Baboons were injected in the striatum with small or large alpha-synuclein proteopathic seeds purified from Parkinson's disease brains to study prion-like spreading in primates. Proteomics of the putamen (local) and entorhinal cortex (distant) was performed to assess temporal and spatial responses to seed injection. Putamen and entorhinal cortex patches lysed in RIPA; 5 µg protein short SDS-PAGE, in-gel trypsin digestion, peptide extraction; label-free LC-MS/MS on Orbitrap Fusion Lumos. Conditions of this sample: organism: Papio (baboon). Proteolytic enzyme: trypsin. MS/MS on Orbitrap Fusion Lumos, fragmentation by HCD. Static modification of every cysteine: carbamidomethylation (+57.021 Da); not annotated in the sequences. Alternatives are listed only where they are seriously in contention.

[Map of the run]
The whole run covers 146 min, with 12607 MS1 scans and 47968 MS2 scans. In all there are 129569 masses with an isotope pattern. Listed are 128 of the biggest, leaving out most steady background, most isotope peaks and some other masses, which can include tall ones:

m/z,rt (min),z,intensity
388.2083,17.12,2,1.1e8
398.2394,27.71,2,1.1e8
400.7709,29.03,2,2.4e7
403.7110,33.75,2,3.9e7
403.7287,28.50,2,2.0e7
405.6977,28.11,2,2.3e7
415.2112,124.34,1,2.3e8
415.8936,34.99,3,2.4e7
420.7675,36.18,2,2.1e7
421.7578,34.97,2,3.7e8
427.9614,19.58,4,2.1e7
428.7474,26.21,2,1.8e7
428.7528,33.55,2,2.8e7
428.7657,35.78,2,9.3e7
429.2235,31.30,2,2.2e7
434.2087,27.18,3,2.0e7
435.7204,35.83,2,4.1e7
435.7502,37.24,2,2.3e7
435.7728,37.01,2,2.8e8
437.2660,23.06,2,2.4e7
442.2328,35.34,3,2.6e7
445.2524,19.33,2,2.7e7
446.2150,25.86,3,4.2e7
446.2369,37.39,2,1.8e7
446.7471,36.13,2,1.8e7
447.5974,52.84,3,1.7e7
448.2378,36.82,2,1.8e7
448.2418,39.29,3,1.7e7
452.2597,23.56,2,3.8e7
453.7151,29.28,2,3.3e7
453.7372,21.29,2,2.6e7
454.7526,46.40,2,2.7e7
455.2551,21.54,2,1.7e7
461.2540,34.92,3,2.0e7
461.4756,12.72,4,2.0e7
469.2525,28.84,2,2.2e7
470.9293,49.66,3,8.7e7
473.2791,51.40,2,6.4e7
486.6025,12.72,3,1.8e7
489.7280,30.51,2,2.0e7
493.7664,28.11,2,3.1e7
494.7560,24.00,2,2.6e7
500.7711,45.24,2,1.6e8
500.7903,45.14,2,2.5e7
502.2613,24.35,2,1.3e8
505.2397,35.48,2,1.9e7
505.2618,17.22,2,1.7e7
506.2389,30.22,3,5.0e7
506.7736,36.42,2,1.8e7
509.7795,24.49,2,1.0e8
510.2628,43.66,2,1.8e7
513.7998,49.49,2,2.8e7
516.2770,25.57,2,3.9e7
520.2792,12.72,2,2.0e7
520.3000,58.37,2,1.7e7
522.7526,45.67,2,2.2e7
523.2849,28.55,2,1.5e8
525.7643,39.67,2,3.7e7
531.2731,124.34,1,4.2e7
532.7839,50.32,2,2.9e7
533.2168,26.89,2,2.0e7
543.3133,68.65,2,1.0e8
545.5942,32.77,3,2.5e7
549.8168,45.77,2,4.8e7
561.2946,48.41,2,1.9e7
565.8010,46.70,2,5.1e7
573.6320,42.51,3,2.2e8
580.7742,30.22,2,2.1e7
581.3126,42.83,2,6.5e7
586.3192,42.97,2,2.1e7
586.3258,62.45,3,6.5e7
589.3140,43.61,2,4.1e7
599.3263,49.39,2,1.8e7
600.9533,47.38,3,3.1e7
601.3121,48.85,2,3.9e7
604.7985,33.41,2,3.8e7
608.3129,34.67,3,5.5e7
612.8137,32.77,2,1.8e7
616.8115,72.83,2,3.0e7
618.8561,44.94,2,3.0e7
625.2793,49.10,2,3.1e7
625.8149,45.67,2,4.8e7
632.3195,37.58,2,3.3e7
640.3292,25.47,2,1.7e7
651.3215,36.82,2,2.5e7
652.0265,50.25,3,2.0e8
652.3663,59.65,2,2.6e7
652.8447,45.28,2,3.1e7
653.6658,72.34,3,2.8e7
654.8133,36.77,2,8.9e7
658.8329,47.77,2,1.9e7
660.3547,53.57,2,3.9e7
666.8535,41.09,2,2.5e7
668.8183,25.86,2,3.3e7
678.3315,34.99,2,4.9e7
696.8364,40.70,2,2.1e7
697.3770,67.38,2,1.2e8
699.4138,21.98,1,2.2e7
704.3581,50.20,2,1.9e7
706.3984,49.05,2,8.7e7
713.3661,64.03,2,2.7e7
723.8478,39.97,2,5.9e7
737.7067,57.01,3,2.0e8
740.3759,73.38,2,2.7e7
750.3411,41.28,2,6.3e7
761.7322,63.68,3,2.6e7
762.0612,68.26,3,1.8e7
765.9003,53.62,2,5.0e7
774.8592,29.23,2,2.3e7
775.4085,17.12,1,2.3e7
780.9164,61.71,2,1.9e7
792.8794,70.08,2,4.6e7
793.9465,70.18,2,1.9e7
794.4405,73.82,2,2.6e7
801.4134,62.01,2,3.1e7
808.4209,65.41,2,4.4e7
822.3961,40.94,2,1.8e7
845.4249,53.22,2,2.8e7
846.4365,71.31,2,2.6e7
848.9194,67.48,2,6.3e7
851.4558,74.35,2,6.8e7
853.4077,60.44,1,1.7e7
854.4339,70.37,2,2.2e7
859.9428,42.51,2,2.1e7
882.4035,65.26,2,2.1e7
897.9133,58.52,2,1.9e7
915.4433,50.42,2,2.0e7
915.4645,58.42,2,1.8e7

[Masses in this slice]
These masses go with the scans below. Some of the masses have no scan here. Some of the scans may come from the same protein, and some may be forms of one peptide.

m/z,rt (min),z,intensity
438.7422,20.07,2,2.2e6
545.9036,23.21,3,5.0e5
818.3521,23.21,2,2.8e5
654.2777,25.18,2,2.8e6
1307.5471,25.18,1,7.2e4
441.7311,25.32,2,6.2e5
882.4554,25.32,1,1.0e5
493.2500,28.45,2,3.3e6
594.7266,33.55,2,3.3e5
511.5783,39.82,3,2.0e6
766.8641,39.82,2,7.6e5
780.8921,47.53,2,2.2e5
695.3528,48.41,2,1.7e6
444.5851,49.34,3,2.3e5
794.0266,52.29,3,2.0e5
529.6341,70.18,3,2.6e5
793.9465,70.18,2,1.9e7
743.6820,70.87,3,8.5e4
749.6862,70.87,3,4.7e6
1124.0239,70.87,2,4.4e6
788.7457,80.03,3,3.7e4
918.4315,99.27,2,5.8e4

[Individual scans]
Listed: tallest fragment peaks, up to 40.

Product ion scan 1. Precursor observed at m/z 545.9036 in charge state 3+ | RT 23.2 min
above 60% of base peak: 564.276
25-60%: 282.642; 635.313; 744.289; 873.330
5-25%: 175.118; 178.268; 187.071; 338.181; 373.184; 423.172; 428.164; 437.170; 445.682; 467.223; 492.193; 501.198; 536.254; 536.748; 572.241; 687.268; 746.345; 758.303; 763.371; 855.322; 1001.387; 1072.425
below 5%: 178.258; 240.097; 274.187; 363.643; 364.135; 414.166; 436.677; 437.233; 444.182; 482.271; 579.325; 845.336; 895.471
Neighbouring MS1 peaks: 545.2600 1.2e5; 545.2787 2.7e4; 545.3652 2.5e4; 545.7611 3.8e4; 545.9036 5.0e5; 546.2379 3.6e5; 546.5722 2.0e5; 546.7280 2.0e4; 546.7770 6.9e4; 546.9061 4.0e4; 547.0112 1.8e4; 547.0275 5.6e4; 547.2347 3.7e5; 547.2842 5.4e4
Explained peaks: y1 +R (175.118), y2 +Y (338.181), y3 +E (467.223), y4 +P (564.276), y4^2+ (282.642), y5 +A (635.313), y6 +Q (763.371), b4 (444.182), b5 +Q (572.241), b6 +D (687.268), b7 +G (744.289), b8 +E (873.330), b8^2+ (437.170), b9 +Q (1001.387), b9^2+ (501.198), b10 +A (1072.425), y6-17 (746.345), y6-18^2+ (373.184), b7-18^2+ (363.643), b7-17^2+ (364.135), b8-18 (855.322), b8-18^2+ (428.164), b9-18^2+ (492.193), a8 (845.336), internal GE (187.071)
Proposed peptide: N(deam)GRDQDGEQAPEYR
Confidence: almost certain
Other possibilities: n/a

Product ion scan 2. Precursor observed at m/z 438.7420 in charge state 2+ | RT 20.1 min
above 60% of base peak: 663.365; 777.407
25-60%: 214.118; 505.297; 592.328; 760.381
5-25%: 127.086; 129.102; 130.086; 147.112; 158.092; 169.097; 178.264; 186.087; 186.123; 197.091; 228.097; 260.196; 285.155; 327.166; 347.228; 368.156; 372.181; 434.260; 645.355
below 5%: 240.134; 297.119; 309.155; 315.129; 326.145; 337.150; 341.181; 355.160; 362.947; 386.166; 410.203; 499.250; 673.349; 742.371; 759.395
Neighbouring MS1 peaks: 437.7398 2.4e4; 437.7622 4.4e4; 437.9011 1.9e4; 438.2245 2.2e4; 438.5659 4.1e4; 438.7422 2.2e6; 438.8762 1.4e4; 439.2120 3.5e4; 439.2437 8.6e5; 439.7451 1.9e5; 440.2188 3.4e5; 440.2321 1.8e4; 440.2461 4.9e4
Explained peaks: y1 +K (147.112), y2 +L (260.196), y3 +S (347.228), y4 +S (434.260), y5 +A (505.297), y6 +S (592.328), y7 +A (663.365), y8 +N (777.407), b2 +VN (214.118), b3 +A (285.155), y1-18 (129.102), y1-17 (130.086), y7-18 (645.355), y8-18 (759.395), y8-17 (760.381), b2-17 (197.091), b4-17 (355.160), a2 (186.123), internal NA-28 (158.092), internal NA (186.087)
Proposed peptide: VNASASSLK
Confidence: almost certain
Other possibilities: n/a

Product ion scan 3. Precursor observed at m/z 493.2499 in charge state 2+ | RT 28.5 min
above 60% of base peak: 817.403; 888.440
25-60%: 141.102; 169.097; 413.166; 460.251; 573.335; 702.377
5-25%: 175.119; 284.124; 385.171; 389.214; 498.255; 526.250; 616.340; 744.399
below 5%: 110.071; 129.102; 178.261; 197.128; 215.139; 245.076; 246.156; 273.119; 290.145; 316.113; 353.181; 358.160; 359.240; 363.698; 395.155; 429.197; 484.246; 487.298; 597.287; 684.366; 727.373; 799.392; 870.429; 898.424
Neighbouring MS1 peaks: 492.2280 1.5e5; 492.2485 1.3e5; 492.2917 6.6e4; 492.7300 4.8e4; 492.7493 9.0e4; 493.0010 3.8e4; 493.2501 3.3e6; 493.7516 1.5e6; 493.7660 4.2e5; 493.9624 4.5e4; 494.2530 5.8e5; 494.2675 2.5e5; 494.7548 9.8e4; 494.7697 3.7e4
Explained peaks: y1 +R (175.119), y2 +D (290.145), y3 +V (389.214), y4 +A (460.251), y5 +I (573.335), y6 +E (702.377), y7 +D (817.403), y8 +A (888.440), b2 +PA (169.097), b3 +D (284.124), b4 +E (413.166), b5 +I (526.250), b6 +A (597.287), y2-17 (273.119), y6-18 (684.366), y7-18 (799.392), y8-18 (870.429), b4-18 (395.155), a2 (141.102), a4 (385.171), a5 (498.255), p-18^2+ (484.246), internal DE (245.076), internal ADE (316.113), internal DEI (358.160), internal ADEI (429.197)
Proposed peptide: PADEIAVDR
Confidence: almost certain
Other possibilities: n/a

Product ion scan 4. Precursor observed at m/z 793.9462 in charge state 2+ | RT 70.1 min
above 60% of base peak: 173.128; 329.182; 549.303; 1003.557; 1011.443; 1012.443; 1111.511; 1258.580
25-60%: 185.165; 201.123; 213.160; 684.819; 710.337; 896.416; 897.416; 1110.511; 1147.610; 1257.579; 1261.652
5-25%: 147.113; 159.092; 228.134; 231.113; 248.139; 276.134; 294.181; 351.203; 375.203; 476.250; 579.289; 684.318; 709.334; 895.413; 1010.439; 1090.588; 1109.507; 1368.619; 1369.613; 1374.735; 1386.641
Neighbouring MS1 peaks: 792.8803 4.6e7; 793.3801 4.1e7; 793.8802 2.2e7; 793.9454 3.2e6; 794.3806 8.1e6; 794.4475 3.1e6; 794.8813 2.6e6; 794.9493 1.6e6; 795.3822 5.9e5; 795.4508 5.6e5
Explained peaks: y4 (579.289), y8 (1003.557), y9 +S (1090.588), y10 +G (1147.610), y11 +N (1261.652), y12 +I (1374.735), b2 +LV (213.160), a2 (185.165)
Proposed peptide: LVINGSPITIFQER
Confidence: highly likely
Other possibilities: n/a
Further peaks fit a co-eluting peptide: SIQFVDWCPTGFK/2 at m/z 792.88, with y1 (147.113), b2 (201.123), y2 (294.181), b3 (329.182), y3 (351.203), b4 (476.250), y5 (549.303), y6 (709.334), y7 (895.413), y8 (1010.439), y9 (1109.507)

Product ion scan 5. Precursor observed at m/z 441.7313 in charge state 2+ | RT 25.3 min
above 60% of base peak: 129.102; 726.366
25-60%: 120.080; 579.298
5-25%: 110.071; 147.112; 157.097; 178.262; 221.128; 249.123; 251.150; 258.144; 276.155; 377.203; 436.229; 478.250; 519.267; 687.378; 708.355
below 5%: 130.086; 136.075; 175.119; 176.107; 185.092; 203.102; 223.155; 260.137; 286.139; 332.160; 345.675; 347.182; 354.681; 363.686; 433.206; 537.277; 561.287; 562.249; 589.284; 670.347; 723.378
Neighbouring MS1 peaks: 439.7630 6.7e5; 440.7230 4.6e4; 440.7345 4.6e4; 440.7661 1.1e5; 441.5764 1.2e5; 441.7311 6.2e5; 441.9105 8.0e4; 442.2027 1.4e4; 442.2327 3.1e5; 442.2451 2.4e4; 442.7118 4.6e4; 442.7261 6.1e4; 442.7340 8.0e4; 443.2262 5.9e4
Explained peaks: y1 +K (147.112), y2 +E (276.155), y3 +T (377.203), y4 +T (478.250), y5 +T (579.298), y6 +F (726.366), y6^2+ (363.686), b2 +GV (157.097), y1-17 (130.086), y2-18 (258.144), y5-18 (561.287), y6-18 (708.355), y6-18^2+ (354.681), a2 (129.102), internal TT-18 (185.092), internal TT (203.102), internal FT-28 (221.128), internal FT (249.123), F immonium (120.080)
Proposed peptide: GVFTTTEK
Confidence: almost certain
Other possibilities: n/a

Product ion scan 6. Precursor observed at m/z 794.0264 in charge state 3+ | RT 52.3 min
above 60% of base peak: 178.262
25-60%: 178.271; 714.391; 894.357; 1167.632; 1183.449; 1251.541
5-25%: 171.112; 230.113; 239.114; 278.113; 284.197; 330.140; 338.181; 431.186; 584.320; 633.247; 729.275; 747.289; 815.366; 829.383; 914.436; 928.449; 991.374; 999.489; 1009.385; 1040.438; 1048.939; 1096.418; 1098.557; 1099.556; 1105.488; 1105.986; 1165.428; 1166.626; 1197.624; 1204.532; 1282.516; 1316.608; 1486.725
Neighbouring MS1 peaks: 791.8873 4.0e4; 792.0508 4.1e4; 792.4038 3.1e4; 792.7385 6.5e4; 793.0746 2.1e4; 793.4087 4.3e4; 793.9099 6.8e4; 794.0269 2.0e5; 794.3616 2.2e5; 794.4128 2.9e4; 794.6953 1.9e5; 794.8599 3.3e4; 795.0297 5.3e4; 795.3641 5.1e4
Explained peaks: y3 +HSS (330.140), y4 +T (431.186), y6 +SD (633.247), y7 +N (747.289), y8 +F (894.357), y9 +D (1009.385), y10 +S (1096.418), y11 +S (1183.449), y12 +V (1282.516), y19^2+ (1048.939), y20^2+ +L (1105.488), b2 +GI (171.112), b3 +L (284.197), b9 (999.489), b10 +V (1098.557), b11 +V (1197.624), b14 +SSD (1486.725), y7-18 (729.275), y9-18 (991.374), y11-18 (1165.428), y19-17^2+ (1040.438), internal TH (239.114), b10 isotope (1099.556), y20^2+ isotope (1105.986)
Proposed peptide: GILGYTEHQVVSSDFNSDTHSS
Confidence: almost certain
Other possibilities: n/a

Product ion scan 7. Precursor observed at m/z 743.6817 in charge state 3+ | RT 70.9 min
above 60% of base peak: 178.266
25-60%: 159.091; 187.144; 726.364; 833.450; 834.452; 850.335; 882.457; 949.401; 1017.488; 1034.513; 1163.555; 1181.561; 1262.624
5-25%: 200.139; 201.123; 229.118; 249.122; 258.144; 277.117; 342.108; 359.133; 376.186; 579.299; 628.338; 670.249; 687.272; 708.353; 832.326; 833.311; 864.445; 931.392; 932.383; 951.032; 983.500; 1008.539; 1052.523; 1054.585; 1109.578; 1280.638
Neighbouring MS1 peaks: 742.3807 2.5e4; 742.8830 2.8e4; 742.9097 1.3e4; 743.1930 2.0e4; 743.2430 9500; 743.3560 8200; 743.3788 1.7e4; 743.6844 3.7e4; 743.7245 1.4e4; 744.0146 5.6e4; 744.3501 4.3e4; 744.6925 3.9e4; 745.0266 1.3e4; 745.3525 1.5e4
Explained peaks: y5 (579.299), y6 +F (726.364), y8 +GV (882.457), y9 +T (983.500), y10 +S(-h2o) (1052.523), y11 +E (1181.561), y12 +V (1280.638), b3 +WGD (359.133), b7 (687.272), b8 +Y (850.335), b9 +V (949.401), y2-18 (258.144), y6-18 (708.353), y8-18 (864.445), y10-18 (1034.513), y11-18 (1163.555), y12-18 (1262.624), b8-18 (832.326), b9-18 (931.392), internal VE-28 (201.123), internal VE (229.118), internal FT (249.122), W immonium (159.091)
Proposed peptide: WGDAGAEYVVES(-h2o)TGVFTTTEK
Confidence: highly likely
Other possibilities: n/a

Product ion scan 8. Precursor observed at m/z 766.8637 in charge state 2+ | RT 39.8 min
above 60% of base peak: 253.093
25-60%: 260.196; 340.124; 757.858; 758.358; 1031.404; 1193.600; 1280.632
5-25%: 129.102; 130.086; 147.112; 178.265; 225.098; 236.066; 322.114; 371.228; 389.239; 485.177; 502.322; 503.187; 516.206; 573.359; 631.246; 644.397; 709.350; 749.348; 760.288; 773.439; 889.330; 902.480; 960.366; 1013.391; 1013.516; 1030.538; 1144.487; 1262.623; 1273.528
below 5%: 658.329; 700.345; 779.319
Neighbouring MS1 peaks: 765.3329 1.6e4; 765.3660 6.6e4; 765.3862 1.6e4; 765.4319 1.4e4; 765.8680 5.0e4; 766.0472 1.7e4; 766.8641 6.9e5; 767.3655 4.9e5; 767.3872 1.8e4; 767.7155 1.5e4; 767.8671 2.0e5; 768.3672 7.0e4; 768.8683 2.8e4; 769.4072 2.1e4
Explained peaks: y1 +K (147.112), y2 +L (260.196), y3 +E (389.239), y4 +I (502.322), y5 +A (573.359), y6 +A (644.397), y7 +E (773.439), y8 +E (902.480), y9 +Q (1030.538), y10 +Y (1193.600), y11 +S (1280.632), y12^2+ +H (709.350), b2 +DH (253.093), b3 +S (340.124), b4 +Y (503.187), b5 +Q (631.246), b6 +E (760.288), b7 +E (889.330), b8 +A (960.366), b9 +A (1031.404), b9^2+ (516.206), b10 +I (1144.487), b11 +E (1273.528), y1-18 (129.102), y1-17 (130.086), y3-18 (371.228), y9-17 (1013.516), y11-18 (1262.623), y12-18^2+ (700.345), b3-18 (322.114), b4-18 (485.177), b9-18 (1013.391), a2 (225.098), p-18^2+ (757.858), p-18^2+ isotope (758.358)
Proposed peptide: DHSYQEEAAIELK
Confidence: almost certain
Other possibilities: n/a

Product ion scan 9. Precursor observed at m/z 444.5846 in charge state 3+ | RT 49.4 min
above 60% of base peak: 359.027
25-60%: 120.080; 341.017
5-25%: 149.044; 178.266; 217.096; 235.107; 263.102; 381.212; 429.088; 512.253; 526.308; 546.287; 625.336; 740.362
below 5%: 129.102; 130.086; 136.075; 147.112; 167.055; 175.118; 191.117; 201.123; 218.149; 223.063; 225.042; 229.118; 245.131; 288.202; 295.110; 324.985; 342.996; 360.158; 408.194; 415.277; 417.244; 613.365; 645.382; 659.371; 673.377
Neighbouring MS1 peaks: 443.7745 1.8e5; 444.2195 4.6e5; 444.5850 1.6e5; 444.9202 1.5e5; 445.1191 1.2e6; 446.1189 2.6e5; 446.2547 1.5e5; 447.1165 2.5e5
Explained peaks: y1 +R (175.118), y2 +L (288.202), y3 +E (417.244), y4 +E (546.287), y5 +L (659.371), b5 (526.308), b6 +F (673.377), b4-17^2+ (191.117), a6 (645.382), F immonium (120.080)
Proposed peptide: RLAGQFLEELR
Confidence: almost certain
Other possibilities: n/a

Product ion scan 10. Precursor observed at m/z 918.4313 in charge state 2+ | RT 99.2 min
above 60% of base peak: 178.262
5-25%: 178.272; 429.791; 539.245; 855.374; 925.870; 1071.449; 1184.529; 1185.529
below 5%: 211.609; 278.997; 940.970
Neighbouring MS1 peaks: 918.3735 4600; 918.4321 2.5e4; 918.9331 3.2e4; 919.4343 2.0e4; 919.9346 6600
Explained peaks: y7 (855.374), y9 +SE (1071.449), y10 +L (1184.529), b5 (539.245), y10 isotope (1185.529)
Proposed peptide: (pyro)-QALQDLLSEYMNNTGR
Confidence: highly likely
Other possibilities: n/a

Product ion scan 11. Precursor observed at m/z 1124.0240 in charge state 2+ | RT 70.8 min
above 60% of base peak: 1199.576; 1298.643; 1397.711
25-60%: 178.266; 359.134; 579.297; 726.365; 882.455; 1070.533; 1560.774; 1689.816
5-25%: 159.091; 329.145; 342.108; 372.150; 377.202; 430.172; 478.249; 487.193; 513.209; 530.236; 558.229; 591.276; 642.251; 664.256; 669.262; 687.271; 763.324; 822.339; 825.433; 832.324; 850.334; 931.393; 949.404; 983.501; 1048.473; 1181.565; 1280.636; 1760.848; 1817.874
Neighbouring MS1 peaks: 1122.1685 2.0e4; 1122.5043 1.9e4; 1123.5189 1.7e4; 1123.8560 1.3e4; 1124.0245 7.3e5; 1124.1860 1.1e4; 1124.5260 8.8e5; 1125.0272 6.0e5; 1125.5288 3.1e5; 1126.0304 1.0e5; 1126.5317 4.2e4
Relative to scan 7, the neutral mass is about 18.01 Da heavier. The peaks in common include that scan's b3, b7, b8, b9, y5, y6, y8 and y9. Moved by the same mass: that scan's y10 to 1070.533, y11 to 1199.576, y12 to 1298.643.
Explained peaks: y3 +TEK (377.202), y4 +T (478.249), y5 +T (579.297), y6 +F (726.365), y7 +V (825.433), y8 +G (882.455), y9 +T (983.501), y10 +S (1070.533), y11 +E (1199.576), y12 +V (1298.643), y13 +V (1397.711), y14 +Y (1560.774), y15 +E (1689.816), y16 +A (1760.848), y17 +G (1817.874), b3 +WGD (359.134), b4 +A (430.172), b5 +G (487.193), b6 +A (558.229), b7 +E (687.271), b8 +Y (850.334), b9 +V (949.404), b10 +V (1048.473), y11-18 (1181.565), y12-18 (1280.636), b7-18 (669.262), b8-18 (832.324), b9-18 (931.393), a6 (530.236), a8 (822.339), internal AGAE (329.145), W immonium (159.091)
Proposed peptide: WGDAGAEYVVESTGVFTTTEK
Confidence: almost certain
Other possibilities: n/a

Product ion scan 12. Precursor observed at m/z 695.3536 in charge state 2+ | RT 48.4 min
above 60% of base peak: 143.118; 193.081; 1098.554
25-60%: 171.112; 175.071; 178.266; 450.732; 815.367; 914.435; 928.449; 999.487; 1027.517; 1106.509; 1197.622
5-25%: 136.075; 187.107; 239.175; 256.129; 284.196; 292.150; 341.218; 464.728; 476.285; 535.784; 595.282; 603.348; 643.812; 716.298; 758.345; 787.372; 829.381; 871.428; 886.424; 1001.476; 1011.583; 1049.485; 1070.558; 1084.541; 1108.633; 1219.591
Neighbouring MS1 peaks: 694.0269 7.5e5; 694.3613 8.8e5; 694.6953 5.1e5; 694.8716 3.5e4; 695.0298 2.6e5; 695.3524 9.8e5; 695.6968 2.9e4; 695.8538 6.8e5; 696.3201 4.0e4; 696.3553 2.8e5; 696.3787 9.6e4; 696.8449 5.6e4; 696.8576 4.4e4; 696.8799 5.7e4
Relative to scan 6, this peptide measures about 990.36 Da lighter. The peaks in common include scan 6's b2, b3, b9, b10 and b11. Moved by the same mass: that scan's y11 to 193.081 (y2 here), y12 to 292.150 (y3 here).
Explained peaks: y2 +SS (193.081), y3 +V (292.150), y8 (886.424), y9 +Y (1049.485), y10 +G (1106.509), y11 +L (1219.591), b2 +GI (171.112), b3 +L (284.196), b4 +G (341.218), b8 (871.428), b9 +Q (999.487), b10 +V (1098.554), b11 +V (1197.622), y2-18 (175.071), a2 (143.118), a10 (1070.558), internal VS (187.107), Y immonium (136.075)
Proposed peptide: GILGYTEHQVVSS
Confidence: almost certain
Other possibilities: n/a

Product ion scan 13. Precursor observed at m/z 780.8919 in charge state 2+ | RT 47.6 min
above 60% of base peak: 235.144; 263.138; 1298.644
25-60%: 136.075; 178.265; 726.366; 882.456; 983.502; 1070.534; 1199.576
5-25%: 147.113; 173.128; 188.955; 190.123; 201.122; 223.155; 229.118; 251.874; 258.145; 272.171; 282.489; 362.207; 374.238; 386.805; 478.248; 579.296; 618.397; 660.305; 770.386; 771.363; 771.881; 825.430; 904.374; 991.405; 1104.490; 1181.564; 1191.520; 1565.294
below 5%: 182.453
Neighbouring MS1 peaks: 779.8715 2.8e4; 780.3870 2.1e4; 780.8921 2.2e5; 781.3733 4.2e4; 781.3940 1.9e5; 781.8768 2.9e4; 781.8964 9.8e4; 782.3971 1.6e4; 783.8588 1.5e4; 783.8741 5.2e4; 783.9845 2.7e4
Compared with scan 5, the neutral mass is about 678.32 Da heavier. The peaks in common include scan 5's y1, y4, y5 and y6.
Explained peaks: y1 +K (147.113), y4 +TTE (478.248), y5 +T (579.296), y6 +F (726.366), y7 +V (825.430), y8 +G (882.456), y9 +T (983.502), y10 +S (1070.534), y11 +E (1199.576), y12 +V (1298.644), b2 +YV (263.138), b3 +V (362.207), y2-18 (258.145), y11-18 (1181.564), a2 (235.144), p-18^2+ (771.881), internal VE-28 (201.122), internal VE (229.118), Y immonium (136.075)
Proposed peptide: YVVESTGVFTTTEK
Confidence: almost certain
Other possibilities: n/a

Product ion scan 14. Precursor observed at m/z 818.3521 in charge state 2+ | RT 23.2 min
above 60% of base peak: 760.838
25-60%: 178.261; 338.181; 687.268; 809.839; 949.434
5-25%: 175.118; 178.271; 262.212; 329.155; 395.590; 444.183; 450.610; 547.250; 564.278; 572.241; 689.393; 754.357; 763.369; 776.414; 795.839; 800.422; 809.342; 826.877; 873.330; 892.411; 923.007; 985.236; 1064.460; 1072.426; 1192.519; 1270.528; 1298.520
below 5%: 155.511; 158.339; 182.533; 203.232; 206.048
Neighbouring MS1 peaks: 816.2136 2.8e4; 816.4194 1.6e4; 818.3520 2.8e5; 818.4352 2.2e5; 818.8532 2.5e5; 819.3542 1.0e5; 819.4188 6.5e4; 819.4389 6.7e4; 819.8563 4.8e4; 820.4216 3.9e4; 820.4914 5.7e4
Same neutral mass as scan 1, at another charge and at about the same time. The peaks in common include scan 1's b5, b6, b8, b10, y1, y2, y4 and y6.
Explained peaks: y1 +R (175.118), y2 +Y (338.181), y4 +PE (564.278), y6 +QA (763.369), y7 +E (892.411), y8 +G (949.434), y9 +D (1064.460), y10 +Q (1192.519), y13^2+ +GRD (760.838), b3 +N(deam)GR (329.155), b4 +D (444.183), b5 +Q (572.241), b6 +D (687.268), b8 +GE (873.330), b10 +QA (1072.426), b12 +PE (1298.520), y4-17 (547.250), a12 (1270.528), p-18^2+ (809.342), p-17^2+ (809.839)
Proposed peptide: N(deam)GRDQDGEQAPEYR
Confidence: almost certain
Other possibilities: n/a

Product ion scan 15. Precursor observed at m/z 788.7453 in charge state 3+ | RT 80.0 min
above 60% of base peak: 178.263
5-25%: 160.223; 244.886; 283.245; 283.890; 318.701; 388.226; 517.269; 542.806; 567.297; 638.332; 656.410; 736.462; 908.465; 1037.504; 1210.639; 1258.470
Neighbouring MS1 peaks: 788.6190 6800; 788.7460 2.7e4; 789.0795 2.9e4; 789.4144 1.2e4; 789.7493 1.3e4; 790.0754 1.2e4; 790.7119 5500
Explained peaks: y4 (567.297), y5 +A (638.332), y8 +AAQ (908.465), y9 +E (1037.504), b7 (736.462), b12-18 (1210.639)
Proposed peptide: TPIPILTYQGGSVEAAQAFLCK
Confidence: about even
Other possibilities: n/a

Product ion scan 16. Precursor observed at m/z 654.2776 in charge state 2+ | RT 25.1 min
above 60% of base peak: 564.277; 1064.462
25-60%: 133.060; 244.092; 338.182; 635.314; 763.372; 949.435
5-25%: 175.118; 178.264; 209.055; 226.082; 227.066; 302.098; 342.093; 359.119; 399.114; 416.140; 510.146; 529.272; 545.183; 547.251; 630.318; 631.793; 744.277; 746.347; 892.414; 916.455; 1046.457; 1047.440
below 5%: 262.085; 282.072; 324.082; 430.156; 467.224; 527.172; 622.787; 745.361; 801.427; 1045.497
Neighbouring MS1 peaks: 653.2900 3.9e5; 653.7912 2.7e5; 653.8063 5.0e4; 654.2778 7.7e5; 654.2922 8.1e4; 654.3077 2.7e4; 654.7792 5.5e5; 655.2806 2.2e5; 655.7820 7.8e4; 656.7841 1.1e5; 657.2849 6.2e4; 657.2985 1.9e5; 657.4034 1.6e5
Against scan 1, this peptide measures about 328.15 Da lighter. Recurring here: scan 1's y1, y2, y3, y4, y5 and y6. Shifted by that mass: that scan's b5 to 244.092 (b2 here), b6 to 359.119 (b3 here), b7 to 416.140 (b4 here), b8 to 545.183 (b5 here), b10 to 744.277 (b7 here).
Explained peaks: y1 +R (175.118), y2 +Y (338.182), y3 +E (467.224), y4 +P (564.277), y5 +A (635.314), y6 +Q (763.372), y7 +E (892.414), y8 +G (949.435), y9 +D (1064.462), b2 +DQ (244.092), b3 +D (359.119), b4 +G (416.140), b5 +E (545.183), b7 +QA (744.277), y4-17 (547.251), y6-18 (745.361), y6-17 (746.347), y9-18 (1046.457), y9-17 (1047.440), b2-18 (226.082), b2-17 (227.066), b3-17 (342.093), b4-17 (399.114), b5-18 (527.172), internal DGE (302.098), internal QDGE (430.156)
Proposed peptide: DQDGEQAPEYR
Confidence: almost certain
Other possibilities: n/a

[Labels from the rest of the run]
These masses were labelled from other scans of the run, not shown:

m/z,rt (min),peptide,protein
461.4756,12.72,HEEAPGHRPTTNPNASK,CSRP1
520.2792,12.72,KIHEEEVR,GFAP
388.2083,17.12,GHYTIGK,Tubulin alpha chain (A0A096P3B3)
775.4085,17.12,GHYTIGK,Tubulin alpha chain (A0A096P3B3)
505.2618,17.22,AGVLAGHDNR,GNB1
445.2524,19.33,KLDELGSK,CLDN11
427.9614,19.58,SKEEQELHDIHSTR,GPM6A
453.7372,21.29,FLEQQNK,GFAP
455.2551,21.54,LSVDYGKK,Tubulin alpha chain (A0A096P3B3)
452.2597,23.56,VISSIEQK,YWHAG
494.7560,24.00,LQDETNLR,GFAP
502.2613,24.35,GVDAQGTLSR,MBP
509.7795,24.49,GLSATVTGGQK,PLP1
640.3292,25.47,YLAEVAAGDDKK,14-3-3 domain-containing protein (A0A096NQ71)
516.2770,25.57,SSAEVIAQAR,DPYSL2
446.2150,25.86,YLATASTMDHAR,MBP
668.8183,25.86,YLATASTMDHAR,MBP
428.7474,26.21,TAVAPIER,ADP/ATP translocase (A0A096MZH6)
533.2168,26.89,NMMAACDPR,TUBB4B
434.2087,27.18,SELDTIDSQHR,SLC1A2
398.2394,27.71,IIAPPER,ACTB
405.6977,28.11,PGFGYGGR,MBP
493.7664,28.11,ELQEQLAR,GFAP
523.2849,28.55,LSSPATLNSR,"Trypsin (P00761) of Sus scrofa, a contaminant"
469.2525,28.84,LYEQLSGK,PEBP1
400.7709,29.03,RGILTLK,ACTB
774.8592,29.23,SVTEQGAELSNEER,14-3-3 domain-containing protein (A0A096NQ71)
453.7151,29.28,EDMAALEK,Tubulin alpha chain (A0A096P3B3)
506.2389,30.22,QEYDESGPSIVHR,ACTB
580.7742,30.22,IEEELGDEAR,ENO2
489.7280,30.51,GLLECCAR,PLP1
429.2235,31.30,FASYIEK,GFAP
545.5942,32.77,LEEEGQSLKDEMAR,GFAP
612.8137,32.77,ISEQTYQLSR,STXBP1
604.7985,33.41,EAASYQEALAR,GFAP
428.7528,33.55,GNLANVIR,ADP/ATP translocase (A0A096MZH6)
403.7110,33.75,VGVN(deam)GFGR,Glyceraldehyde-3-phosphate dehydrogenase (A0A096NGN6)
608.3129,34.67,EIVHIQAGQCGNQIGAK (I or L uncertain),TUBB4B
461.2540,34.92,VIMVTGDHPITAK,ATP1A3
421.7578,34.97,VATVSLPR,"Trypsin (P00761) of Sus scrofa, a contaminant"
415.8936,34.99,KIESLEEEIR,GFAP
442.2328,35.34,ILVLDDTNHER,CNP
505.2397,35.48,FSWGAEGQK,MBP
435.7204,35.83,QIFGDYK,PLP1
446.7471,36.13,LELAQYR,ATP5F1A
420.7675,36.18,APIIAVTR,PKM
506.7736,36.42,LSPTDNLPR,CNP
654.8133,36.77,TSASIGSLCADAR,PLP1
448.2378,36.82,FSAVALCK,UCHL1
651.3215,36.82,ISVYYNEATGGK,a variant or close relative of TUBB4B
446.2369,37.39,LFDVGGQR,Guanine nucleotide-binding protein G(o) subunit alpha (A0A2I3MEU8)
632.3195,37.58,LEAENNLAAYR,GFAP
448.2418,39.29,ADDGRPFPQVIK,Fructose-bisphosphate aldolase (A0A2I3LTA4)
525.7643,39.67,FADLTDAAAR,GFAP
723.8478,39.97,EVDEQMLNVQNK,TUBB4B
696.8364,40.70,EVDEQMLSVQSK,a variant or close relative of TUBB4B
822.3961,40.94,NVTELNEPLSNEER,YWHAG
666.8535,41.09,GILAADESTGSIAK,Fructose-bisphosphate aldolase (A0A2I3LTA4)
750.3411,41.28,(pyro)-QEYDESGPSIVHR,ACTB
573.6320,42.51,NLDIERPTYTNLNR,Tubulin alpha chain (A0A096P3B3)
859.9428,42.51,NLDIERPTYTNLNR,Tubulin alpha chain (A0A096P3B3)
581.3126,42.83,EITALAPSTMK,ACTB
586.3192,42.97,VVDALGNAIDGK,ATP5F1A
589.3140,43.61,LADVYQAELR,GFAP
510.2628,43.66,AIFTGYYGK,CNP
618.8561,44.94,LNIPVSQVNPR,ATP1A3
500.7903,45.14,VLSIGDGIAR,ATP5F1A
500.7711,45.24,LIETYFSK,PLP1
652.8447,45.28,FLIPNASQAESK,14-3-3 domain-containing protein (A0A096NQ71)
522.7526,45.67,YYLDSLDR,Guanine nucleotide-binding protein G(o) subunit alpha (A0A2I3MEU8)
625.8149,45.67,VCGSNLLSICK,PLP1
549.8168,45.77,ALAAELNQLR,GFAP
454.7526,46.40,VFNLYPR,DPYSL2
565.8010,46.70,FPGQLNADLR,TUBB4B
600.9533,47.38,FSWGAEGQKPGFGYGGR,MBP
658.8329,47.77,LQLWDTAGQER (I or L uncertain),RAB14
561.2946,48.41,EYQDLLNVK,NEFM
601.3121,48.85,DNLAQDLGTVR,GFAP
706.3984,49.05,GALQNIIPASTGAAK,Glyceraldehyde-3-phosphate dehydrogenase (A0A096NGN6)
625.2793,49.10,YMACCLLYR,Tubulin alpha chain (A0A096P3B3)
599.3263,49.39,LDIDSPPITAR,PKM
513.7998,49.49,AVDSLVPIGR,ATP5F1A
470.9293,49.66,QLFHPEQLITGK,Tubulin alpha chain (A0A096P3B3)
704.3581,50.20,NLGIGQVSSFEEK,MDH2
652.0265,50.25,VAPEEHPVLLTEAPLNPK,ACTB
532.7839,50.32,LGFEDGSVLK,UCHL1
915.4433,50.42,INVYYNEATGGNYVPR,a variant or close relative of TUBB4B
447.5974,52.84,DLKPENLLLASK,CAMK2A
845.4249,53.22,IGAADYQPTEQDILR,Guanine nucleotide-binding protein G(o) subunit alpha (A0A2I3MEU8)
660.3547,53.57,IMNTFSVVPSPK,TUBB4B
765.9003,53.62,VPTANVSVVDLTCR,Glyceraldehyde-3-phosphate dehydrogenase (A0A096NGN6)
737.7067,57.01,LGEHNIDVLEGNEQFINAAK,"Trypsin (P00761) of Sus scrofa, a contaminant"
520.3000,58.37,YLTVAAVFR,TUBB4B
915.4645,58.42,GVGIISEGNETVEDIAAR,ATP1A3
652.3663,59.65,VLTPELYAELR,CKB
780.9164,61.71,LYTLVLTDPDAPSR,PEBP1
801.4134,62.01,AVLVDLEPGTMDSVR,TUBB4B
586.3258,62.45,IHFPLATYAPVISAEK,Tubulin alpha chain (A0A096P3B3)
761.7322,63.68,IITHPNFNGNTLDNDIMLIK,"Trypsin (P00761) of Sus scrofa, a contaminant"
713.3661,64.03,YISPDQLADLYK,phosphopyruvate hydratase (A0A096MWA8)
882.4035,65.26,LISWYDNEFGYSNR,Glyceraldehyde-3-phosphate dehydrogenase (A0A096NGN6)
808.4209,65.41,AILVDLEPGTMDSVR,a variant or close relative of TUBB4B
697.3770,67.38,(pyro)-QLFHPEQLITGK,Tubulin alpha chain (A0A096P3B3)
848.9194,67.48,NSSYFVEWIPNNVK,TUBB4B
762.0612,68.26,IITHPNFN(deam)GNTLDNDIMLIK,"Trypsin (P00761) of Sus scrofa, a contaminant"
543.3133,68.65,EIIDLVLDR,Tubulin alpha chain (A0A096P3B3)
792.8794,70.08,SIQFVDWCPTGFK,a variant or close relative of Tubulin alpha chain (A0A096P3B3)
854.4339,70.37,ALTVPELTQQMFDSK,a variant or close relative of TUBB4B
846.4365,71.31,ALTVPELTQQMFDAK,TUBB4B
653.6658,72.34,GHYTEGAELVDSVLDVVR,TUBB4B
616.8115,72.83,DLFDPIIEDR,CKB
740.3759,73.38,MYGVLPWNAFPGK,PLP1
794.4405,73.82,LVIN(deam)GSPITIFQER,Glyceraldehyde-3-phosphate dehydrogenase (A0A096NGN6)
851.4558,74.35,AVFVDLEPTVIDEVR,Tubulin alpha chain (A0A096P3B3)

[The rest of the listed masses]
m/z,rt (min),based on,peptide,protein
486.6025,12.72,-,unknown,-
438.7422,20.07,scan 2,VNASASSLK,FSCN1
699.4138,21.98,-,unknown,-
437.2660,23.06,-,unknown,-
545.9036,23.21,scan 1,N(deam)GRDQDGEQAPEYR,MOG
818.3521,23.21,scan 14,N(deam)GRDQDGEQAPEYR,MOG
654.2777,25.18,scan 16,DQDGEQAPEYR,MOG
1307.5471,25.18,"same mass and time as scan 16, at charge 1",DQDGEQAPEYR,MOG
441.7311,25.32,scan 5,GVFTTTEK,Glyceraldehyde-3-phosphate dehydrogenase (A0A096NGN6)
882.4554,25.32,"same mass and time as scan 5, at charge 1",GVFTTTEK,Glyceraldehyde-3-phosphate dehydrogenase (A0A096NGN6)
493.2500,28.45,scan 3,PADEIAVDR,FSCN1
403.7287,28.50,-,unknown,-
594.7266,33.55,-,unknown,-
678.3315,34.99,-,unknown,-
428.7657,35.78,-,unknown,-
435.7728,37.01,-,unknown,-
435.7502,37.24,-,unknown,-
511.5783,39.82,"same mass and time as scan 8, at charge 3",DHSYQEEAAIELK,MOG
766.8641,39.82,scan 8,DHSYQEEAAIELK,MOG
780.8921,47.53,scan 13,YVVESTGVFTTTEK,Glyceraldehyde-3-phosphate dehydrogenase (A0A096NGN6)
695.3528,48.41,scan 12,GILGYTEHQVVSS,Glyceraldehyde-3-phosphate dehydrogenase (A0A096NGN6)
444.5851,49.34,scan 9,RLAGQFLEELR,MOG
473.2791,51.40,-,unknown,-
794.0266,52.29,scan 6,GILGYTEHQVVSSDFNSDTHSS,Glyceraldehyde-3-phosphate dehydrogenase (A0A096NGN6)
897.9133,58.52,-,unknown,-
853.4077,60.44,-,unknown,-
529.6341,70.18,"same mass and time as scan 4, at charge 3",LVINGSPITIFQER,Glyceraldehyde-3-phosphate dehydrogenase (A0A096NGN6)
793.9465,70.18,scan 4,LVINGSPITIFQER,Glyceraldehyde-3-phosphate dehydrogenase (A0A096NGN6)
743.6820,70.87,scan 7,WGDAGAEYVVES(-h2o)TGVFTTTEK,Glyceraldehyde-3-phosphate dehydrogenase (A0A096NGN6)
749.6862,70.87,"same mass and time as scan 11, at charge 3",WGDAGAEYVVESTGVFTTTEK,Glyceraldehyde-3-phosphate dehydrogenase (A0A096NGN6)
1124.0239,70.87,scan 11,WGDAGAEYVVESTGVFTTTEK,Glyceraldehyde-3-phosphate dehydrogenase (A0A096NGN6)
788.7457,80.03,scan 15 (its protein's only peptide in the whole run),TPIPILTYQGGSVEAAQAFLCK (uncertain),"DGLUCY, if the peptide is right (rests on one peptide)"
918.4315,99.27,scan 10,(pyro)-QALQDLLSEYMNNTGR,CTNNA2
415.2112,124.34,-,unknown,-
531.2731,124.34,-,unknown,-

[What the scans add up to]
- Scans 1, 8, 9, 14 and 16: 4 peptides of Myelin-oligodendrocyte glycoprotein (MOG, A0A2I3NFI8, Papio anubis). These scans cover residues 82-95, 131-143 and 234-244 of its 247 residues.
- Scans 2 and 3: 2 peptides of Fascin (FSCN1, A0A8I5NP93, Papio anubis). These scans cover residues 33-41 and 159-167 of its 493 residues.
- Scans 4, 5, 6, 7, 11, 12 and 13: 6 peptides of Glyceraldehyde-3-phosphate dehydrogenase (A0A096NGN6, Papio anubis). These scans cover residues 67-80, 87-107 and 272-293 of its 335 residues.